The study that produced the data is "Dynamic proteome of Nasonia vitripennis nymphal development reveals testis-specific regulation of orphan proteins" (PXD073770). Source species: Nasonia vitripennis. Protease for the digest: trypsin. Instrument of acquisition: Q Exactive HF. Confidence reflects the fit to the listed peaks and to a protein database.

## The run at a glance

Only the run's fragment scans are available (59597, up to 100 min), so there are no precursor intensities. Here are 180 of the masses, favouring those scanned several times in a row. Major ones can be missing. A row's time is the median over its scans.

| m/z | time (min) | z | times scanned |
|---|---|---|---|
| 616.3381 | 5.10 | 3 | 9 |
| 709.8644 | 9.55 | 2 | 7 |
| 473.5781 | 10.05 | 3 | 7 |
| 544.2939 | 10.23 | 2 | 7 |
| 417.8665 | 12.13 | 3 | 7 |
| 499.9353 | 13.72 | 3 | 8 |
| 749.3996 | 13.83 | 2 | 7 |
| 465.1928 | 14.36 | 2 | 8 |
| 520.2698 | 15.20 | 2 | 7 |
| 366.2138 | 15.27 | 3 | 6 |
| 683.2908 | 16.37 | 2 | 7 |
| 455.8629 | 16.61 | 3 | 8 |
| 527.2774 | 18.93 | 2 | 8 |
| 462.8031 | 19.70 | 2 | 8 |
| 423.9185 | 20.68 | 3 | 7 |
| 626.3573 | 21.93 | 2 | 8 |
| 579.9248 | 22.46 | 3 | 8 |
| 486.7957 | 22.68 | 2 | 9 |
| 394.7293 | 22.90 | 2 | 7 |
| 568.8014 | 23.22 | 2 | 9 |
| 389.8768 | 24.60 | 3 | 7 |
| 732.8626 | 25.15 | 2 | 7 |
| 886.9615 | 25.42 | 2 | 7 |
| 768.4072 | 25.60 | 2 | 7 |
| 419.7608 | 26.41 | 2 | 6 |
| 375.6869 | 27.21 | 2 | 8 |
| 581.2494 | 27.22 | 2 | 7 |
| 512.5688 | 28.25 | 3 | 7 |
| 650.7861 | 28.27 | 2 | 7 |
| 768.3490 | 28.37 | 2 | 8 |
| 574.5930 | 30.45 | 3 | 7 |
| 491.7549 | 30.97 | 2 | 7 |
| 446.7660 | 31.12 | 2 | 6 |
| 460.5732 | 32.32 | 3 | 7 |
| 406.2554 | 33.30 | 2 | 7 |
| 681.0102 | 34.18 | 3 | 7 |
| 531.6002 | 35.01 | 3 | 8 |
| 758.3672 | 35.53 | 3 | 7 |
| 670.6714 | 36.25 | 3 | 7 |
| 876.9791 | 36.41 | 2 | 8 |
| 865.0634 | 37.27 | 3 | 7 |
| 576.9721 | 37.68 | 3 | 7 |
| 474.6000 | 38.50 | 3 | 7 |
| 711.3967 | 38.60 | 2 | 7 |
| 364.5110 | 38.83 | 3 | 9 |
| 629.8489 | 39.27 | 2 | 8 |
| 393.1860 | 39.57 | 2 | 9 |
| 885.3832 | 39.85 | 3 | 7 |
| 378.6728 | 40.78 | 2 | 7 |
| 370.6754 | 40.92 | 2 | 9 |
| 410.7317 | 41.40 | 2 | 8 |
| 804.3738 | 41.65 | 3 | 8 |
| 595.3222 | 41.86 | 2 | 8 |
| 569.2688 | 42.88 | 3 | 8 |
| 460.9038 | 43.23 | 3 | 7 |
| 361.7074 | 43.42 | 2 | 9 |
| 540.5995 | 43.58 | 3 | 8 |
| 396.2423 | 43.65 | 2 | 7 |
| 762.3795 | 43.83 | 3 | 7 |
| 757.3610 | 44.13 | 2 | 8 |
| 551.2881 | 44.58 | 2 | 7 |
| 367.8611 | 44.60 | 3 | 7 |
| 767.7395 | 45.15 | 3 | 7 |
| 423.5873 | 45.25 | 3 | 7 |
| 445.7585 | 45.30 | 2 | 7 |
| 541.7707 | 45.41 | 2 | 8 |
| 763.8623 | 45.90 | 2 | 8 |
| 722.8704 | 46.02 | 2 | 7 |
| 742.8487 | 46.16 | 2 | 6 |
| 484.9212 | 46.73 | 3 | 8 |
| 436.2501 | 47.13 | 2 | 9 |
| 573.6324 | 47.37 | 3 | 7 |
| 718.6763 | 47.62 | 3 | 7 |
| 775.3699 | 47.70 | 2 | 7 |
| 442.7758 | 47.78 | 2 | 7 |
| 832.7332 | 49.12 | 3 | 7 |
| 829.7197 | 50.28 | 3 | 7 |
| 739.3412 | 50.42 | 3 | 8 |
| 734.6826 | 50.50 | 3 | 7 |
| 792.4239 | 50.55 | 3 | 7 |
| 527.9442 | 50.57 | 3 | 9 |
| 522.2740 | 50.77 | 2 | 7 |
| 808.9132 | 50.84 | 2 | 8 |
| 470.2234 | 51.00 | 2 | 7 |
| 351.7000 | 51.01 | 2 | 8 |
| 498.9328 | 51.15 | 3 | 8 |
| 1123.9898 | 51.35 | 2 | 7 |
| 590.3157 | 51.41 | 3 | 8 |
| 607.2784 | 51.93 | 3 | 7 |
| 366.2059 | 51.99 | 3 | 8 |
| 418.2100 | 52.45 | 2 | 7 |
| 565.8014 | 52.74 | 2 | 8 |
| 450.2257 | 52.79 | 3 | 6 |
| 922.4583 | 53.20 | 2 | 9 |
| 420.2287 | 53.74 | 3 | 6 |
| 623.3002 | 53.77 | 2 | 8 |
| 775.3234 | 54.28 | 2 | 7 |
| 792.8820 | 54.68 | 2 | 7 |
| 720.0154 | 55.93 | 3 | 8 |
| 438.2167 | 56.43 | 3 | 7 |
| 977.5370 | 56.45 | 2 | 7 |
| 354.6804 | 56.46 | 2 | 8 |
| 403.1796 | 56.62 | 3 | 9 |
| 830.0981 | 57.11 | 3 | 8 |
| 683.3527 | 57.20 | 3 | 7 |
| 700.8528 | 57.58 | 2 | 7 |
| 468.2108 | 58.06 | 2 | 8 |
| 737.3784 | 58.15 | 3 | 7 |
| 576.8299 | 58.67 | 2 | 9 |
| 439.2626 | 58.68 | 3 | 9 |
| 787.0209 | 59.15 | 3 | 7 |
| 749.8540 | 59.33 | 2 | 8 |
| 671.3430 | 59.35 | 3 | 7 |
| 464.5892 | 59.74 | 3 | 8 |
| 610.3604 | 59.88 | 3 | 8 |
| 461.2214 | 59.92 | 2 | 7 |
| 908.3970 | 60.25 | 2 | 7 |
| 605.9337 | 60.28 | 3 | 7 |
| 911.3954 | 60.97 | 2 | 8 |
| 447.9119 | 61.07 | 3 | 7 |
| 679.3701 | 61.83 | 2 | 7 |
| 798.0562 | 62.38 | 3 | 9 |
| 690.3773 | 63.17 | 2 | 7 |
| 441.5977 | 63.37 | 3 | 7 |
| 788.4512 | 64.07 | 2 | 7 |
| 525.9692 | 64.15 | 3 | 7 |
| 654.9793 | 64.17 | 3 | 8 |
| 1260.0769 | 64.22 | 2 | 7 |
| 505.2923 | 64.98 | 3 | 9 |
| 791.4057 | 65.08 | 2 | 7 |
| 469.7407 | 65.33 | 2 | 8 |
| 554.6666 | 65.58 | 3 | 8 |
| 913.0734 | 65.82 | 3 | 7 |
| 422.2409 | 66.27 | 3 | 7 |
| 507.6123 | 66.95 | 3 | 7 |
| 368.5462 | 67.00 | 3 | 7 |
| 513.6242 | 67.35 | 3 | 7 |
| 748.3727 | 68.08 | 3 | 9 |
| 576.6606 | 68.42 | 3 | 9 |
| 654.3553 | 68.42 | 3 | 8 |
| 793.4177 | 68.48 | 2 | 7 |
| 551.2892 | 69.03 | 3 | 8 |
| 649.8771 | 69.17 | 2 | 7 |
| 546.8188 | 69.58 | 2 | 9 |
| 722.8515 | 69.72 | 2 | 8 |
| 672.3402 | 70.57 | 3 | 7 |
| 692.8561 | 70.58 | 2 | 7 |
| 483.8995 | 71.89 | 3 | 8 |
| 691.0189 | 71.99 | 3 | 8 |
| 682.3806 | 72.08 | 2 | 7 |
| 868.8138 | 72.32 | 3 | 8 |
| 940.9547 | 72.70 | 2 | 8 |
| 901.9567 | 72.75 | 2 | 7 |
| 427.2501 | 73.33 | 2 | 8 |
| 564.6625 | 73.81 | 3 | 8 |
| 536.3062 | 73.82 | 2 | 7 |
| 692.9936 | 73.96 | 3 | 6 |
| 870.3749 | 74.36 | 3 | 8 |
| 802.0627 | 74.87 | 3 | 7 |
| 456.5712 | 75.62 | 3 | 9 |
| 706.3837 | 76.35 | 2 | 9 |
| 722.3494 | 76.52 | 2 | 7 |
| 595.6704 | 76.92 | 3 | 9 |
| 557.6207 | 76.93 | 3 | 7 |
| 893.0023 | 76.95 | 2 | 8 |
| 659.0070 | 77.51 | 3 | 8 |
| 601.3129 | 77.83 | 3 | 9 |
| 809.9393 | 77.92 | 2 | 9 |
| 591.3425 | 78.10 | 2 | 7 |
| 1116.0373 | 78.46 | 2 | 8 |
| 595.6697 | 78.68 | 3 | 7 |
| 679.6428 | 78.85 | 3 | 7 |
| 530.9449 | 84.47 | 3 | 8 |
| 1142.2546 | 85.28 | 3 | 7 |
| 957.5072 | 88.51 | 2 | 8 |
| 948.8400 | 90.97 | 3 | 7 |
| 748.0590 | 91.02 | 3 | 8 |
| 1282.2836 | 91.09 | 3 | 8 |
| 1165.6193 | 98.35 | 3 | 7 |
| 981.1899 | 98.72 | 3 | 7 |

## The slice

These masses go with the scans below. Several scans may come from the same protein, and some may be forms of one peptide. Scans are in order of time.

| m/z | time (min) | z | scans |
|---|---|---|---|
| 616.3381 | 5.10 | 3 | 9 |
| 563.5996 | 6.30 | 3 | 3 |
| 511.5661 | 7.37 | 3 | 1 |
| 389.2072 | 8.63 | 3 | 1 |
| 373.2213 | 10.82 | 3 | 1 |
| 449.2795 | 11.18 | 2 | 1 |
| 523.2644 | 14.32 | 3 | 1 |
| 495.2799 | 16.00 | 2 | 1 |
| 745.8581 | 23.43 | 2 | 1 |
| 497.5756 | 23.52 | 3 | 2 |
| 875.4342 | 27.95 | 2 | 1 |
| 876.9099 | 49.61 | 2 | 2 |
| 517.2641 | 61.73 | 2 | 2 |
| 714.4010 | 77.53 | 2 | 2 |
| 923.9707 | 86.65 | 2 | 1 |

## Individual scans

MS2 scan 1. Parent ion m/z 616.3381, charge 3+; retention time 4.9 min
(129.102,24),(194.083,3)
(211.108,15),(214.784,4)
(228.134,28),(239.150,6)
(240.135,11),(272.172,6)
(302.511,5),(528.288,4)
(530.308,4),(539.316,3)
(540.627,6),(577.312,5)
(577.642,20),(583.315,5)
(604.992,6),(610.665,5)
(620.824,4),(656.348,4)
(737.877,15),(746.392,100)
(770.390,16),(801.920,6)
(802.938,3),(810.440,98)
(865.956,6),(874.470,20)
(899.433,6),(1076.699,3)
Assigned peaks: 272.17: y2, 528.29: y4, 656.35: y5, 770.39: y6, 899.43: y7, 746.39: y12 2+, 810.44: y13 2+, 540.63: y13 3+, 874.47: y14 2+, 583.32: y14 3+, 228.13: b2, 539.32: b9 2+, 737.88: y12-NH3 2+, 801.92: y13-NH3 2+, 865.96: y14-NH3 2+, 211.11: b2-NH3, 530.31: b9-H2O 2+, 610.67: precursor-NH3 3+
Suggested sequence: VQKPRPNKENQQQPR
Probability: 0.99
Source protein: Hyaluronan/mRNA-binding protein domain-containing protein (A0A7M7QJ52)

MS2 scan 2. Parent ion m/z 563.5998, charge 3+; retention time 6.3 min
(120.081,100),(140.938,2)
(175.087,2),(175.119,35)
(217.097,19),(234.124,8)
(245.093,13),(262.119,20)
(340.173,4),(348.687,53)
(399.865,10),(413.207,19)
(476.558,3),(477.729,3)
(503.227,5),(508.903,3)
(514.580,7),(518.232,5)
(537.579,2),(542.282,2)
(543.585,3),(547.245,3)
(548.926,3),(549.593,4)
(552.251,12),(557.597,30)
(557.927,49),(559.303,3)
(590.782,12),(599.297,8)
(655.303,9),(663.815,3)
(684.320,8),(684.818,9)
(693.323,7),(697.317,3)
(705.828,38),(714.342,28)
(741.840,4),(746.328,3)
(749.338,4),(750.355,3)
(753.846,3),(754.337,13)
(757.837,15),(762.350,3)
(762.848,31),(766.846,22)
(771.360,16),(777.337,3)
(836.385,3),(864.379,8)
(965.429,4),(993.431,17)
Assigned peaks: 175.12: y1, 559.30: y4, 348.69: y5 2+, 413.21: y6 2+, 477.73: y7 2+, 599.30: y9 2+, 663.82: y10 2+, 714.34: y11 2+, 771.36: y12 2+, 514.58: y12 3+, 262.12: b2, 864.38: b7, 993.43: b8, 757.84: b12 2+, 542.28: y4-NH3, 340.17: y5-NH3 2+, 590.78: y9-NH3 2+, 655.30: y10-NH3 2+, 705.83: y11-NH3 2+, 762.35: y12-H2O 2+, 762.85: y12-NH3 2+, 245.09: b2-NH3, 234.12: a2, 836.39: a7, 965.43: a8, 557.60: precursor-H2O 3+, 557.93: precursor-NH3 3+, 552.25: int(REEH), 120.08: immonium F
Suggested sequence: FNTESREEHNNRR
Probability: 0.99
Source protein: Hyaluronan/mRNA-binding protein domain-containing protein (A0A7M7QJ52)

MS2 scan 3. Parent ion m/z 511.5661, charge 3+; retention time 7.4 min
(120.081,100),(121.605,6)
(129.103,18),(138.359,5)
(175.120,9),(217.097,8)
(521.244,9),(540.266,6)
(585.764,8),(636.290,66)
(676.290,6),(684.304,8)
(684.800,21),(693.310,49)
Against scan 2, this peptide measures about 156.10 Da lighter. Shared peaks include that scan's y1. Shifted by that mass, divided by the ion's charge: that scan's y9 2+ to 521.24 (y8 2+ here), y10 2+ to 585.76 (y9 2+ here), y11 2+ to 636.29 (y10 2+ here), y12 2+ to 693.31 (y11 2+ here).
Assigned peaks: 175.12: y1, 540.27: y4, 521.24: y8 2+, 585.76: y9 2+, 636.29: y10 2+, 693.31: y11 2+, 684.30: y11-H2O 2+, 684.80: y11-NH3 2+, 120.08: immonium F
Suggested sequence: FNTESREEHNNR
Probability: 0.99
Source protein: Hyaluronan/mRNA-binding protein domain-containing protein (A0A7M7QJ52)

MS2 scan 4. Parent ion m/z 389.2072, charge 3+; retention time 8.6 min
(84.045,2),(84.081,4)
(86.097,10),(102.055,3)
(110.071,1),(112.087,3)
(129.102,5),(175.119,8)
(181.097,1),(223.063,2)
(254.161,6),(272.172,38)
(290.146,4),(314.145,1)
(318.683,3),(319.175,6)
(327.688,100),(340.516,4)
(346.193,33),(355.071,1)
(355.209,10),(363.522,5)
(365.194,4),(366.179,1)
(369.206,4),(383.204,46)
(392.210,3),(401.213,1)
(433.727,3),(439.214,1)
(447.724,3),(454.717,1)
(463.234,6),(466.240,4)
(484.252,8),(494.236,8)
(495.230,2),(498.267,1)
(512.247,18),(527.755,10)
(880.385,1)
Assigned peaks: 175.12: y1, 272.17: y2, 401.21: y3, 327.69: y5 2+, 392.21: y6 2+, 346.19: y8 3+, 383.20: b3, 512.25: b4, 447.72: b7 2+, 254.16: y2-H2O, 318.68: y5-H2O 2+, 319.18: y5-NH3 2+, 365.19: b3-H2O, 366.18: b3-NH3, 494.24: b4-H2O, 439.21: b7-NH3 2+, 102.06: a1, 355.21: a3, 484.25: a4, 84.05: immonium E-H2O, 112.09: immonium R-NH3
Suggested sequence: EPREPREPR
Probability: 0.99
Source protein: Hyaluronan/mRNA-binding protein domain-containing protein (A0A7M7QJ52)

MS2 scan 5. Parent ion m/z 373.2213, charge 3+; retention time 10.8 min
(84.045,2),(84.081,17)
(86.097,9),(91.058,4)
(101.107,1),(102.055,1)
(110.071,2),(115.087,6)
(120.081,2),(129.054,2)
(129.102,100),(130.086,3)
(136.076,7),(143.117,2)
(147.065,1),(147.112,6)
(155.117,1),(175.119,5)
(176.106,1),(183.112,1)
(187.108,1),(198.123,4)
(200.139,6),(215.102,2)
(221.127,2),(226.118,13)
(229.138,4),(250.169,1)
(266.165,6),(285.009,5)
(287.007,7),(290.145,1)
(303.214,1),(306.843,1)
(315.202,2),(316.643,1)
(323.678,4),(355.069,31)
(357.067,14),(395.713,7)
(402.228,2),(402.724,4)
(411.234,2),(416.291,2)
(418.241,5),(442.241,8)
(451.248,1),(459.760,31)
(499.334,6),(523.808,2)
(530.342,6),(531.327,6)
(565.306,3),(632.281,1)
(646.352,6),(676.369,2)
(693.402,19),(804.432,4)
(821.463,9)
Assigned peaks: 147.11: y1, 303.21: y2, 530.34: y4, 693.40: y5, 821.46: y6, 411.23: y6 2+, 459.76: y7 2+, 306.84: y7 3+, 523.81: y8 2+, 200.14: b2, 129.10: y1-H2O, 130.09: y1-NH3, 676.37: y5-NH3, 804.43: y6-NH3, 402.72: y6-NH3 2+, 451.25: y7-NH3 2+, 183.11: b2-NH3, 84.05: immonium Q-NH3, 84.08: immonium K-NH3, 86.10: immonium L/I, 101.11: immonium K, 136.08: immonium Y
Suggested sequence: AKPQYNLRK
Probability: 0.99
Source protein: Hyaluronan/mRNA-binding protein domain-containing protein (A0A7M7QJ52)

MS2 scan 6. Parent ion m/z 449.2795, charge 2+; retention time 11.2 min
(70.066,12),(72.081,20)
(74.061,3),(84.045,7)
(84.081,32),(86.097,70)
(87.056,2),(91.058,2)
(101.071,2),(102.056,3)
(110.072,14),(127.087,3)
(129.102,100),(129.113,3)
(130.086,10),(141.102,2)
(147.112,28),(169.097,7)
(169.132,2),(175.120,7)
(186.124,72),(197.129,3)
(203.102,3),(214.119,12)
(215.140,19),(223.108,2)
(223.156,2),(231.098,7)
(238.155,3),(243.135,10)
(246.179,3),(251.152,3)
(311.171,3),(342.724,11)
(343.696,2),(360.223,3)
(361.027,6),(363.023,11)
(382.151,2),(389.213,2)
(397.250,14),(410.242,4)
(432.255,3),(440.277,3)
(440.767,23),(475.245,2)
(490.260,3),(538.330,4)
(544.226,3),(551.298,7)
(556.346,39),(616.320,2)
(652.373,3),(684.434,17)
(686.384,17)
Assigned peaks: 147.11: y1, 246.18: y2, 360.22: y3, 556.35: y5, 684.43: y6, 342.72: y6 2+, 214.12: b2, 538.33: b5, 652.37: b6, 129.10: y1-H2O, 130.09: y1-NH3, 87.06: a1, 186.12: a2, 440.28: precursor-H2O 2+, 440.77: precursor-NH3 2+, 169.13: int(PV-CO), 197.13: int(PV), 311.17: int(PVN), 410.24: int(PVNV), 70.07: immonium P, 72.08: immonium V, 84.08: immonium K-NH3
Suggested sequence: NVKPVNVK
Probability: 0.99
Source protein: Ubiquitin fusion degradation protein 1 homolog (A0A7M7G7C0)

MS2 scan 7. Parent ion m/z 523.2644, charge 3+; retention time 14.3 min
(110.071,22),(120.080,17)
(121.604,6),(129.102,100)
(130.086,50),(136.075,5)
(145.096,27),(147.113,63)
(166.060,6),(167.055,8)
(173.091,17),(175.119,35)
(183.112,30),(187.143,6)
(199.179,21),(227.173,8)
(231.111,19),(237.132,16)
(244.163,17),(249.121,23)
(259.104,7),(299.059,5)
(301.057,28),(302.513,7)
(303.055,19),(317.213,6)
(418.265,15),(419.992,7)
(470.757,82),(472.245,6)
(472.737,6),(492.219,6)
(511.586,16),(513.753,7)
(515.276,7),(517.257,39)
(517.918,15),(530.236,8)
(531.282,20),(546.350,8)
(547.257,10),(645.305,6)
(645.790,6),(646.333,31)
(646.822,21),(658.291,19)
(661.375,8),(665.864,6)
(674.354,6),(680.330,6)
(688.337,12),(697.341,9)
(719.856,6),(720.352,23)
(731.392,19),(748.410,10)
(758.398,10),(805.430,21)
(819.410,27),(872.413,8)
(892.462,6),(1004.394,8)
Assigned peaks: 147.11: y1, 317.21: y3, 418.27: y4, 546.35: y5, 661.38: y6, 748.41: y7, 805.43: y8, 892.46: y9, 646.33: y12 2+, 719.86: y13 2+, 129.10: y1-H2O, 130.09: y1-NH3, 731.39: y7-NH3, 259.10: b2-H2O, 530.24: b4-H2O, 658.29: b5-H2O, 1004.39: b9-H2O, 645.79: b12-H2O 2+, 249.12: a2, 517.26: precursor-H2O 3+, 547.26: int(FDRQ), 120.08: immonium F
Suggested sequence: EFDRQSGSDKTGIK
Probability: 0.99
Source protein: a variant or close relative of Hyaluronan/mRNA-binding protein domain-containing protein (A0A7M7QJ52)

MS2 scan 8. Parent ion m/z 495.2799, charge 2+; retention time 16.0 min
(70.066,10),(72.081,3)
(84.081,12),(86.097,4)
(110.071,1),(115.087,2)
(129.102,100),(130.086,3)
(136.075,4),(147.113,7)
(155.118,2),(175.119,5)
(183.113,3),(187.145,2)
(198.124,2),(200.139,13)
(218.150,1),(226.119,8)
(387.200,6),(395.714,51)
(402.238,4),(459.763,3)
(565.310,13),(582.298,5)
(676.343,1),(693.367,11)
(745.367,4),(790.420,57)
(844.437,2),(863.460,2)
Relative to scan 5, the neutral mass is about 128.10 Da lighter. Shared peaks include that scan's b2. Moved by the same mass, divided by the ion's charge: that scan's y2 to 175.12 (y1 here), y5 to 565.31 (y4 here), y6 to 693.37 (y5 here), y7 2+ to 395.71 (y6 2+ here), y8 2+ to 459.76 (y7 2+ here).
Assigned peaks: 175.12: y1, 565.31: y4, 693.37: y5, 790.42: y6, 395.71: y6 2+, 459.76: y7 2+, 200.14: b2, 676.34: y5-NH3, 387.20: y6-NH3 2+, 183.11: b2-NH3, 198.12: int(PQ-CO), 226.12: int(PQ), 70.07: immonium P, 84.08: immonium K-NH3, 86.10: immonium L/I, 136.08: immonium Y
Suggested sequence: AKPQYNLR
Probability: 0.95
Source protein: Hyaluronan/mRNA-binding protein domain-containing protein (A0A7M7QJ52)

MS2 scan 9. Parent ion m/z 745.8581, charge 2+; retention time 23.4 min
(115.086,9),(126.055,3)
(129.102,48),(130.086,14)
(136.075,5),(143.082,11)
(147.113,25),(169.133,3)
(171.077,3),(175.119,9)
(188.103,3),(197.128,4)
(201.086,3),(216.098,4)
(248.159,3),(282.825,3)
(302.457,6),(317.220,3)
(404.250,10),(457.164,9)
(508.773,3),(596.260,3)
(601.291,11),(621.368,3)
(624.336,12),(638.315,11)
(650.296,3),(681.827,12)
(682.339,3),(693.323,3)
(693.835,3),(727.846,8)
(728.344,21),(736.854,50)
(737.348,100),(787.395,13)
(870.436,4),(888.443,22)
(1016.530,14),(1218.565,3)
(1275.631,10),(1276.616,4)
Assigned peaks: 147.11: y1, 317.22: y3, 404.25: y4, 624.34: y6, 787.40: y7, 888.44: y8, 1016.53: y9, 508.77: y9 2+, 1275.63: y12, 638.32: y12 2+, 681.83: y13 2+, 216.10: b2, 129.10: y1-H2O, 130.09: y1-NH3, 870.44: y8-H2O, 601.29: y11-NH3 2+, 457.16: b5-H2O, 188.10: a2, 736.85: precursor-H2O 2+, 737.35: precursor-NH3 2+, 136.08: immonium Y
Suggested sequence: QSGSDKTYGYSGIK
Probability: 0.99
Source protein: Hyaluronan/mRNA-binding protein domain-containing protein (A0A7M7QJ52)

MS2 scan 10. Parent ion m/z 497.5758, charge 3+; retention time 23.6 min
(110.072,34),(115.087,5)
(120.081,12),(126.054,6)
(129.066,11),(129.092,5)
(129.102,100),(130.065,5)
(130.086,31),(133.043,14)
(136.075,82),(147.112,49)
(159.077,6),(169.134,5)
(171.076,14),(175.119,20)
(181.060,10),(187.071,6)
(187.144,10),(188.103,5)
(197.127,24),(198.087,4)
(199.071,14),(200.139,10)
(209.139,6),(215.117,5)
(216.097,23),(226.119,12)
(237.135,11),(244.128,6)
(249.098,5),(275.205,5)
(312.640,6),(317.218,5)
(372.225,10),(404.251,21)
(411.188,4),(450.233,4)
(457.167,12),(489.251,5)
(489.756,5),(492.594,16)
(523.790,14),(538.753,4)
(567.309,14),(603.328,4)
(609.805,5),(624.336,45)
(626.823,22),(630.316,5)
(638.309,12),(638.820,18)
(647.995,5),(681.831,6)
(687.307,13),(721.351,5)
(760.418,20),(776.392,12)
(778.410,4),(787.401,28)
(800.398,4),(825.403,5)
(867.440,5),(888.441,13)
Same neutral mass as scan 9, at another charge and at about the same time. Shared peaks include that scan's y1, y3, y4, y6, y7, y8, y12 2+ and y13 2+.
Assigned peaks: 147.11: y1, 317.22: y3, 404.25: y4, 567.31: y5, 624.34: y6, 787.40: y7, 888.44: y8, 609.81: y11 2+, 638.31: y12 2+, 681.83: y13 2+, 216.10: b2, 129.10: y1-H2O, 130.09: y1-NH3, 198.09: b2-H2O, 199.07: b2-NH3, 457.17: b5-H2O, 687.31: b7-NH3, 188.10: a2, 244.13: int(DK), 450.23: int(KTYG), 136.08: immonium Y
Suggested sequence: QSGSDKTYGYSGIK
Probability: 0.99
Source protein: Hyaluronan/mRNA-binding protein domain-containing protein (A0A7M7QJ52)

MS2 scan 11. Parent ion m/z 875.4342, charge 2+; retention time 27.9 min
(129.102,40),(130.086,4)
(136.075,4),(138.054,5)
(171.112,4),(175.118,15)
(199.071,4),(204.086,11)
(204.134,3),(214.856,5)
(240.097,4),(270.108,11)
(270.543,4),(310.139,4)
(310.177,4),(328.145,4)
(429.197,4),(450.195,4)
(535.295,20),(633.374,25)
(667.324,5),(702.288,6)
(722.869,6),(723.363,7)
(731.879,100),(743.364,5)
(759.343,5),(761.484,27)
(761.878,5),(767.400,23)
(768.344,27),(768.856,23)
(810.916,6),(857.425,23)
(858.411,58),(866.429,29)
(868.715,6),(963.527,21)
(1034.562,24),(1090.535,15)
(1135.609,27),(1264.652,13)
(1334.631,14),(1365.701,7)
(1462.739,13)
Assigned peaks: 175.12: y1, 633.37: y5, 963.53: y8, 1034.56: y9, 1135.61: y10, 1264.65: y11, 1365.70: y12, 1462.74: y13, 731.88: y13 2+, 767.40: y14 2+, 810.92: y15 2+, 722.87: y13-H2O 2+, 723.36: y13-NH3 2+, 199.07: b2-H2O, 270.11: b3-H2O, 866.43: precursor-H2O 2+, 429.20: int(PTET), 136.08: immonium Y
Suggested sequence: ESAPTETASDKPVYVR
Probability: 0.99
Source protein: Ubiquitin fusion degradation protein 1 homolog (A0A7M7G7C0)

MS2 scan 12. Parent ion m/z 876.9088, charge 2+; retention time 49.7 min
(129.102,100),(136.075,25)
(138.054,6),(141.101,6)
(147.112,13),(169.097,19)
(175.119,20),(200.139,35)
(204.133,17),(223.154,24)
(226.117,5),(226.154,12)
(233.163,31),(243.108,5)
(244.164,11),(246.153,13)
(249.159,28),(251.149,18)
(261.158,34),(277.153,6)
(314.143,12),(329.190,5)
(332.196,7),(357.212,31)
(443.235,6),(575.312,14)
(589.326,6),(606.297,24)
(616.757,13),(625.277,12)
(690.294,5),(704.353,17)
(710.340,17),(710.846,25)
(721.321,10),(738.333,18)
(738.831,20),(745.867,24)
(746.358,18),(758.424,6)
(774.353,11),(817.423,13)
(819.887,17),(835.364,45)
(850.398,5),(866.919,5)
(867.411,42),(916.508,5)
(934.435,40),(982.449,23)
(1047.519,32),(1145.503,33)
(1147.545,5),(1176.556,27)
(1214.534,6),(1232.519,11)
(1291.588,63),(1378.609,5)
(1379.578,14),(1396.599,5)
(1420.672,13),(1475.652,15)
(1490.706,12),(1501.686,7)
Assigned peaks: 175.12: y1, 246.15: y2, 589.33: y5, 704.35: y6, 867.41: y7, 982.45: y8, 1145.50: y9, 1475.65: y12, 738.33: y12 2+, 277.15: b2, 850.40: y7-NH3, 249.16: a2, 136.08: immonium Y, 738.83: y12 2+ isotope
Suggested sequence: YLSDKYDYDITEAR as its M+1 isotope
Probability: 0.90
Source protein: Tr-type G domain-containing protein (A0A7M7G7I0)
Likely interfering peptide: IFAKDELVNDYNGPR/2 at m/z 875.94, with 261.16: b2, 329.19: y3, 332.20: b3, 443.24: y4, 575.31: b5, 606.30: y5, 721.32: y6, 835.36: y7, 916.51: b8, 934.44: y8, 1047.52: y9, 1176.56: y10, 1291.59: y11, 1490.71: y13

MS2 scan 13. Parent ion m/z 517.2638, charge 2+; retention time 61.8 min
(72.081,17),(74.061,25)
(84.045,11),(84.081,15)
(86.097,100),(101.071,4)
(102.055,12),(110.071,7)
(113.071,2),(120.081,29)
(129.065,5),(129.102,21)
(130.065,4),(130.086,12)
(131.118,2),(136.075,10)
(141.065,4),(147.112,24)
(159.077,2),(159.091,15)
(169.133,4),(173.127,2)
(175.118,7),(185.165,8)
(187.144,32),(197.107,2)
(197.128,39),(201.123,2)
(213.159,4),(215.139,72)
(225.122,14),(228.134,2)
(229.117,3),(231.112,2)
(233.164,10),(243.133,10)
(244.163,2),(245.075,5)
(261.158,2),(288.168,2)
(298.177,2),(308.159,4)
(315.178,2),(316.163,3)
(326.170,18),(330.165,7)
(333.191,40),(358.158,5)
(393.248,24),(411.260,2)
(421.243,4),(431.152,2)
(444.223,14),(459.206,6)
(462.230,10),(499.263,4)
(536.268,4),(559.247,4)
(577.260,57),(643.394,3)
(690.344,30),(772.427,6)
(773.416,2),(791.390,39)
Assigned peaks: 147.11: y1, 333.19: y2, 462.23: y3, 577.26: y4, 690.34: y5, 791.39: y6, 243.13: b2, 129.10: y1-H2O, 130.09: y1-NH3, 315.18: y2-H2O, 316.16: y2-NH3, 444.22: y3-H2O, 559.25: y4-H2O, 225.12: b2-H2O, 326.17: b3-H2O, 102.06: a1, 215.14: a2, 201.12: int(LD-CO), 229.12: int(LD), 245.08: int(DE), 330.17: int(TLD), 358.16: int(LDE), 431.15: int(DEW), 459.21: int(TLDE), 74.06: immonium T, 84.05: immonium E-H2O, 84.08: immonium K-NH3, 86.10: immonium L/I, 159.09: immonium W
Suggested sequence: ELTLDEWK
Probability: 0.99
Source protein: Hyaluronan/mRNA-binding protein domain-containing protein (A0A7M7QJ52)

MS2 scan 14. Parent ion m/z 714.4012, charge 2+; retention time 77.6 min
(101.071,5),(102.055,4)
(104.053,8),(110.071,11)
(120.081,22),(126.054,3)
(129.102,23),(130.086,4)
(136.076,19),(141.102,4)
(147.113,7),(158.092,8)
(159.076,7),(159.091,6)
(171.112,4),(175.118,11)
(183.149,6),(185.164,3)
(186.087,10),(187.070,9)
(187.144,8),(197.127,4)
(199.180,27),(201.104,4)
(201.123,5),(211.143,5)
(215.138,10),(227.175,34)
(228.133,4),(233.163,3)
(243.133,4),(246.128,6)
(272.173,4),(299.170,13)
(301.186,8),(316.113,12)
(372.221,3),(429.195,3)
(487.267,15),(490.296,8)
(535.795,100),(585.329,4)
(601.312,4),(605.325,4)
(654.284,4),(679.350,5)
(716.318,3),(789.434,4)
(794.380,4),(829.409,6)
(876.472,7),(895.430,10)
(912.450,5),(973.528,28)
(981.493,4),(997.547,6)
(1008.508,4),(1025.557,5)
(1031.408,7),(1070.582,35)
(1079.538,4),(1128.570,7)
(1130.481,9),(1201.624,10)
Assigned peaks: 175.12: y1, 490.30: y4, 605.33: y5, 876.47: y8, 973.53: y9, 487.27: y9 2+, 1070.58: y10, 535.80: y10 2+, 1201.62: y11, 601.31: y11 2+, 227.18: b2, 158.09: y1-NH3, 372.22: y3-NH3, 199.18: a2, 159.08: int(SA), 187.14: int(TL-CO), 197.13: int(TL-H2O), 215.14: int(TL), 104.05: immonium M
Suggested sequence: IIMPPSALDTLTR
Probability: 0.99
Source protein: Ubiquitin fusion degradation protein 1 homolog (A0A7M7G7C0)

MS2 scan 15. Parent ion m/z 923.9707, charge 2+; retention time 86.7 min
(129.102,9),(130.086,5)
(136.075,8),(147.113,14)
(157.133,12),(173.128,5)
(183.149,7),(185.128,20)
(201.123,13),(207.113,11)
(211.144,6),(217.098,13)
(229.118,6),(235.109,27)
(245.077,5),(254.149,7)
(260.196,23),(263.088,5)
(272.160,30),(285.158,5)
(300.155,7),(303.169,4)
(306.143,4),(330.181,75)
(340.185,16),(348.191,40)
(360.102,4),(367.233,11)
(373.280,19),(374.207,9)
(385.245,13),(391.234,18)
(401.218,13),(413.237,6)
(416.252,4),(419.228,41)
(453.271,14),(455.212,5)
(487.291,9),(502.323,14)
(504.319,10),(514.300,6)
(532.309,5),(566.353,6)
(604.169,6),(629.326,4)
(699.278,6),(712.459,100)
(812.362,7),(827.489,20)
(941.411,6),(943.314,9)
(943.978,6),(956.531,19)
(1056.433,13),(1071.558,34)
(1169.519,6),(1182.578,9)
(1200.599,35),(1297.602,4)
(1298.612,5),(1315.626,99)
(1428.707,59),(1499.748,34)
Assigned peaks: 147.11: y1, 260.20: y2, 373.28: y3, 502.32: y4, 712.46: y6, 827.49: y7, 956.53: y8, 1071.56: y9, 1200.60: y10, 1315.63: y11, 1428.71: y12, 1499.75: y13, 235.11: b2, 348.19: b3, 419.23: b4, 532.31: b5, 129.10: y1-H2O, 130.09: y1-NH3, 1182.58: y10-H2O, 217.10: b2-H2O, 330.18: b3-H2O, 401.22: b4-H2O, 514.30: b5-H2O, 629.33: b6-H2O, 207.11: a2, 391.23: a4, 504.32: a5, 157.13: int(LA-CO), 173.13: int(SL-CO), 183.15: int(PL-CO), 185.13: int(LA), 201.12: int(SL), 211.14: int(PL), 229.12: int(LD), 245.08: int(DE), 254.15: int(SLA-H2O), 272.16: int(SLA), 300.16: int(ALD), 340.19: int(PLE), 360.10: int(DED), 385.25: int(SLAL), 413.24: int(LALD), 453.27: int(PLEI), 455.21: int(EDPL), 566.35: int(PLEIL)
Suggested sequence: FSLALDEDEDPLEILK
Probability: 0.99
Source protein: Hyaluronan/mRNA-binding protein domain-containing protein (A0A7M7QJ52)

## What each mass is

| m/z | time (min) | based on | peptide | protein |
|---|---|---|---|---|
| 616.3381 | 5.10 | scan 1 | VQKPRPNKENQQQPR | Hyaluronan/mRNA-binding protein domain-containing protein (A0A7M7QJ52) |
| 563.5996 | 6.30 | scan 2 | FNTESREEHNNRR | Hyaluronan/mRNA-binding protein domain-containing protein (A0A7M7QJ52) |
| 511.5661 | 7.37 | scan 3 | FNTESREEHNNR | Hyaluronan/mRNA-binding protein domain-containing protein (A0A7M7QJ52) |
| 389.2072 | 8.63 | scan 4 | EPREPREPR | Hyaluronan/mRNA-binding protein domain-containing protein (A0A7M7QJ52) |
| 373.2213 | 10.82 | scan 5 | AKPQYNLRK | Hyaluronan/mRNA-binding protein domain-containing protein (A0A7M7QJ52) |
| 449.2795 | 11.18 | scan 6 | NVKPVNVK | Ubiquitin fusion degradation protein 1 homolog (A0A7M7G7C0) |
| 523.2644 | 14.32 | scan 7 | EFDRQSGSDKTGIK | a variant or close relative of Hyaluronan/mRNA-binding protein domain-containing protein (A0A7M7QJ52) |
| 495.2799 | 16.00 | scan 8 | AKPQYNLR | Hyaluronan/mRNA-binding protein domain-containing protein (A0A7M7QJ52) |
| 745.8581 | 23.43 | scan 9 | QSGSDKTYGYSGIK | Hyaluronan/mRNA-binding protein domain-containing protein (A0A7M7QJ52) |
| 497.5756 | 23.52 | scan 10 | QSGSDKTYGYSGIK | Hyaluronan/mRNA-binding protein domain-containing protein (A0A7M7QJ52) |
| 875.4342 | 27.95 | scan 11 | ESAPTETASDKPVYVR | Ubiquitin fusion degradation protein 1 homolog (A0A7M7G7C0) |
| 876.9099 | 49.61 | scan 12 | YLSDKYDYDITEAR as its M+1 isotope | Tr-type G domain-containing protein (A0A7M7G7I0) |
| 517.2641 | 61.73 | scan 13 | ELTLDEWK | Hyaluronan/mRNA-binding protein domain-containing protein (A0A7M7QJ52) |
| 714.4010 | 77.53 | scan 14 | IIMPPSALDTLTR | Ubiquitin fusion degradation protein 1 homolog (A0A7M7G7C0) |
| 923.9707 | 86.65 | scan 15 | FSLALDEDEDPLEILK | Hyaluronan/mRNA-binding protein domain-containing protein (A0A7M7QJ52) |

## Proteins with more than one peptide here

- Scans 1, 2, 3, 4, 5, 7, 8, 9, 10, 13 and 15: 10 peptides of Hyaluronan/mRNA-binding protein domain-containing protein (A0A7M7QJ52) or of its close relatives.
- Scans 6, 11 and 14: 3 peptides of Ubiquitin fusion degradation protein 1 homolog (A0A7M7G7C0). These scans cover residues 38-50, 232-247 and 264-271 of its 294 residues.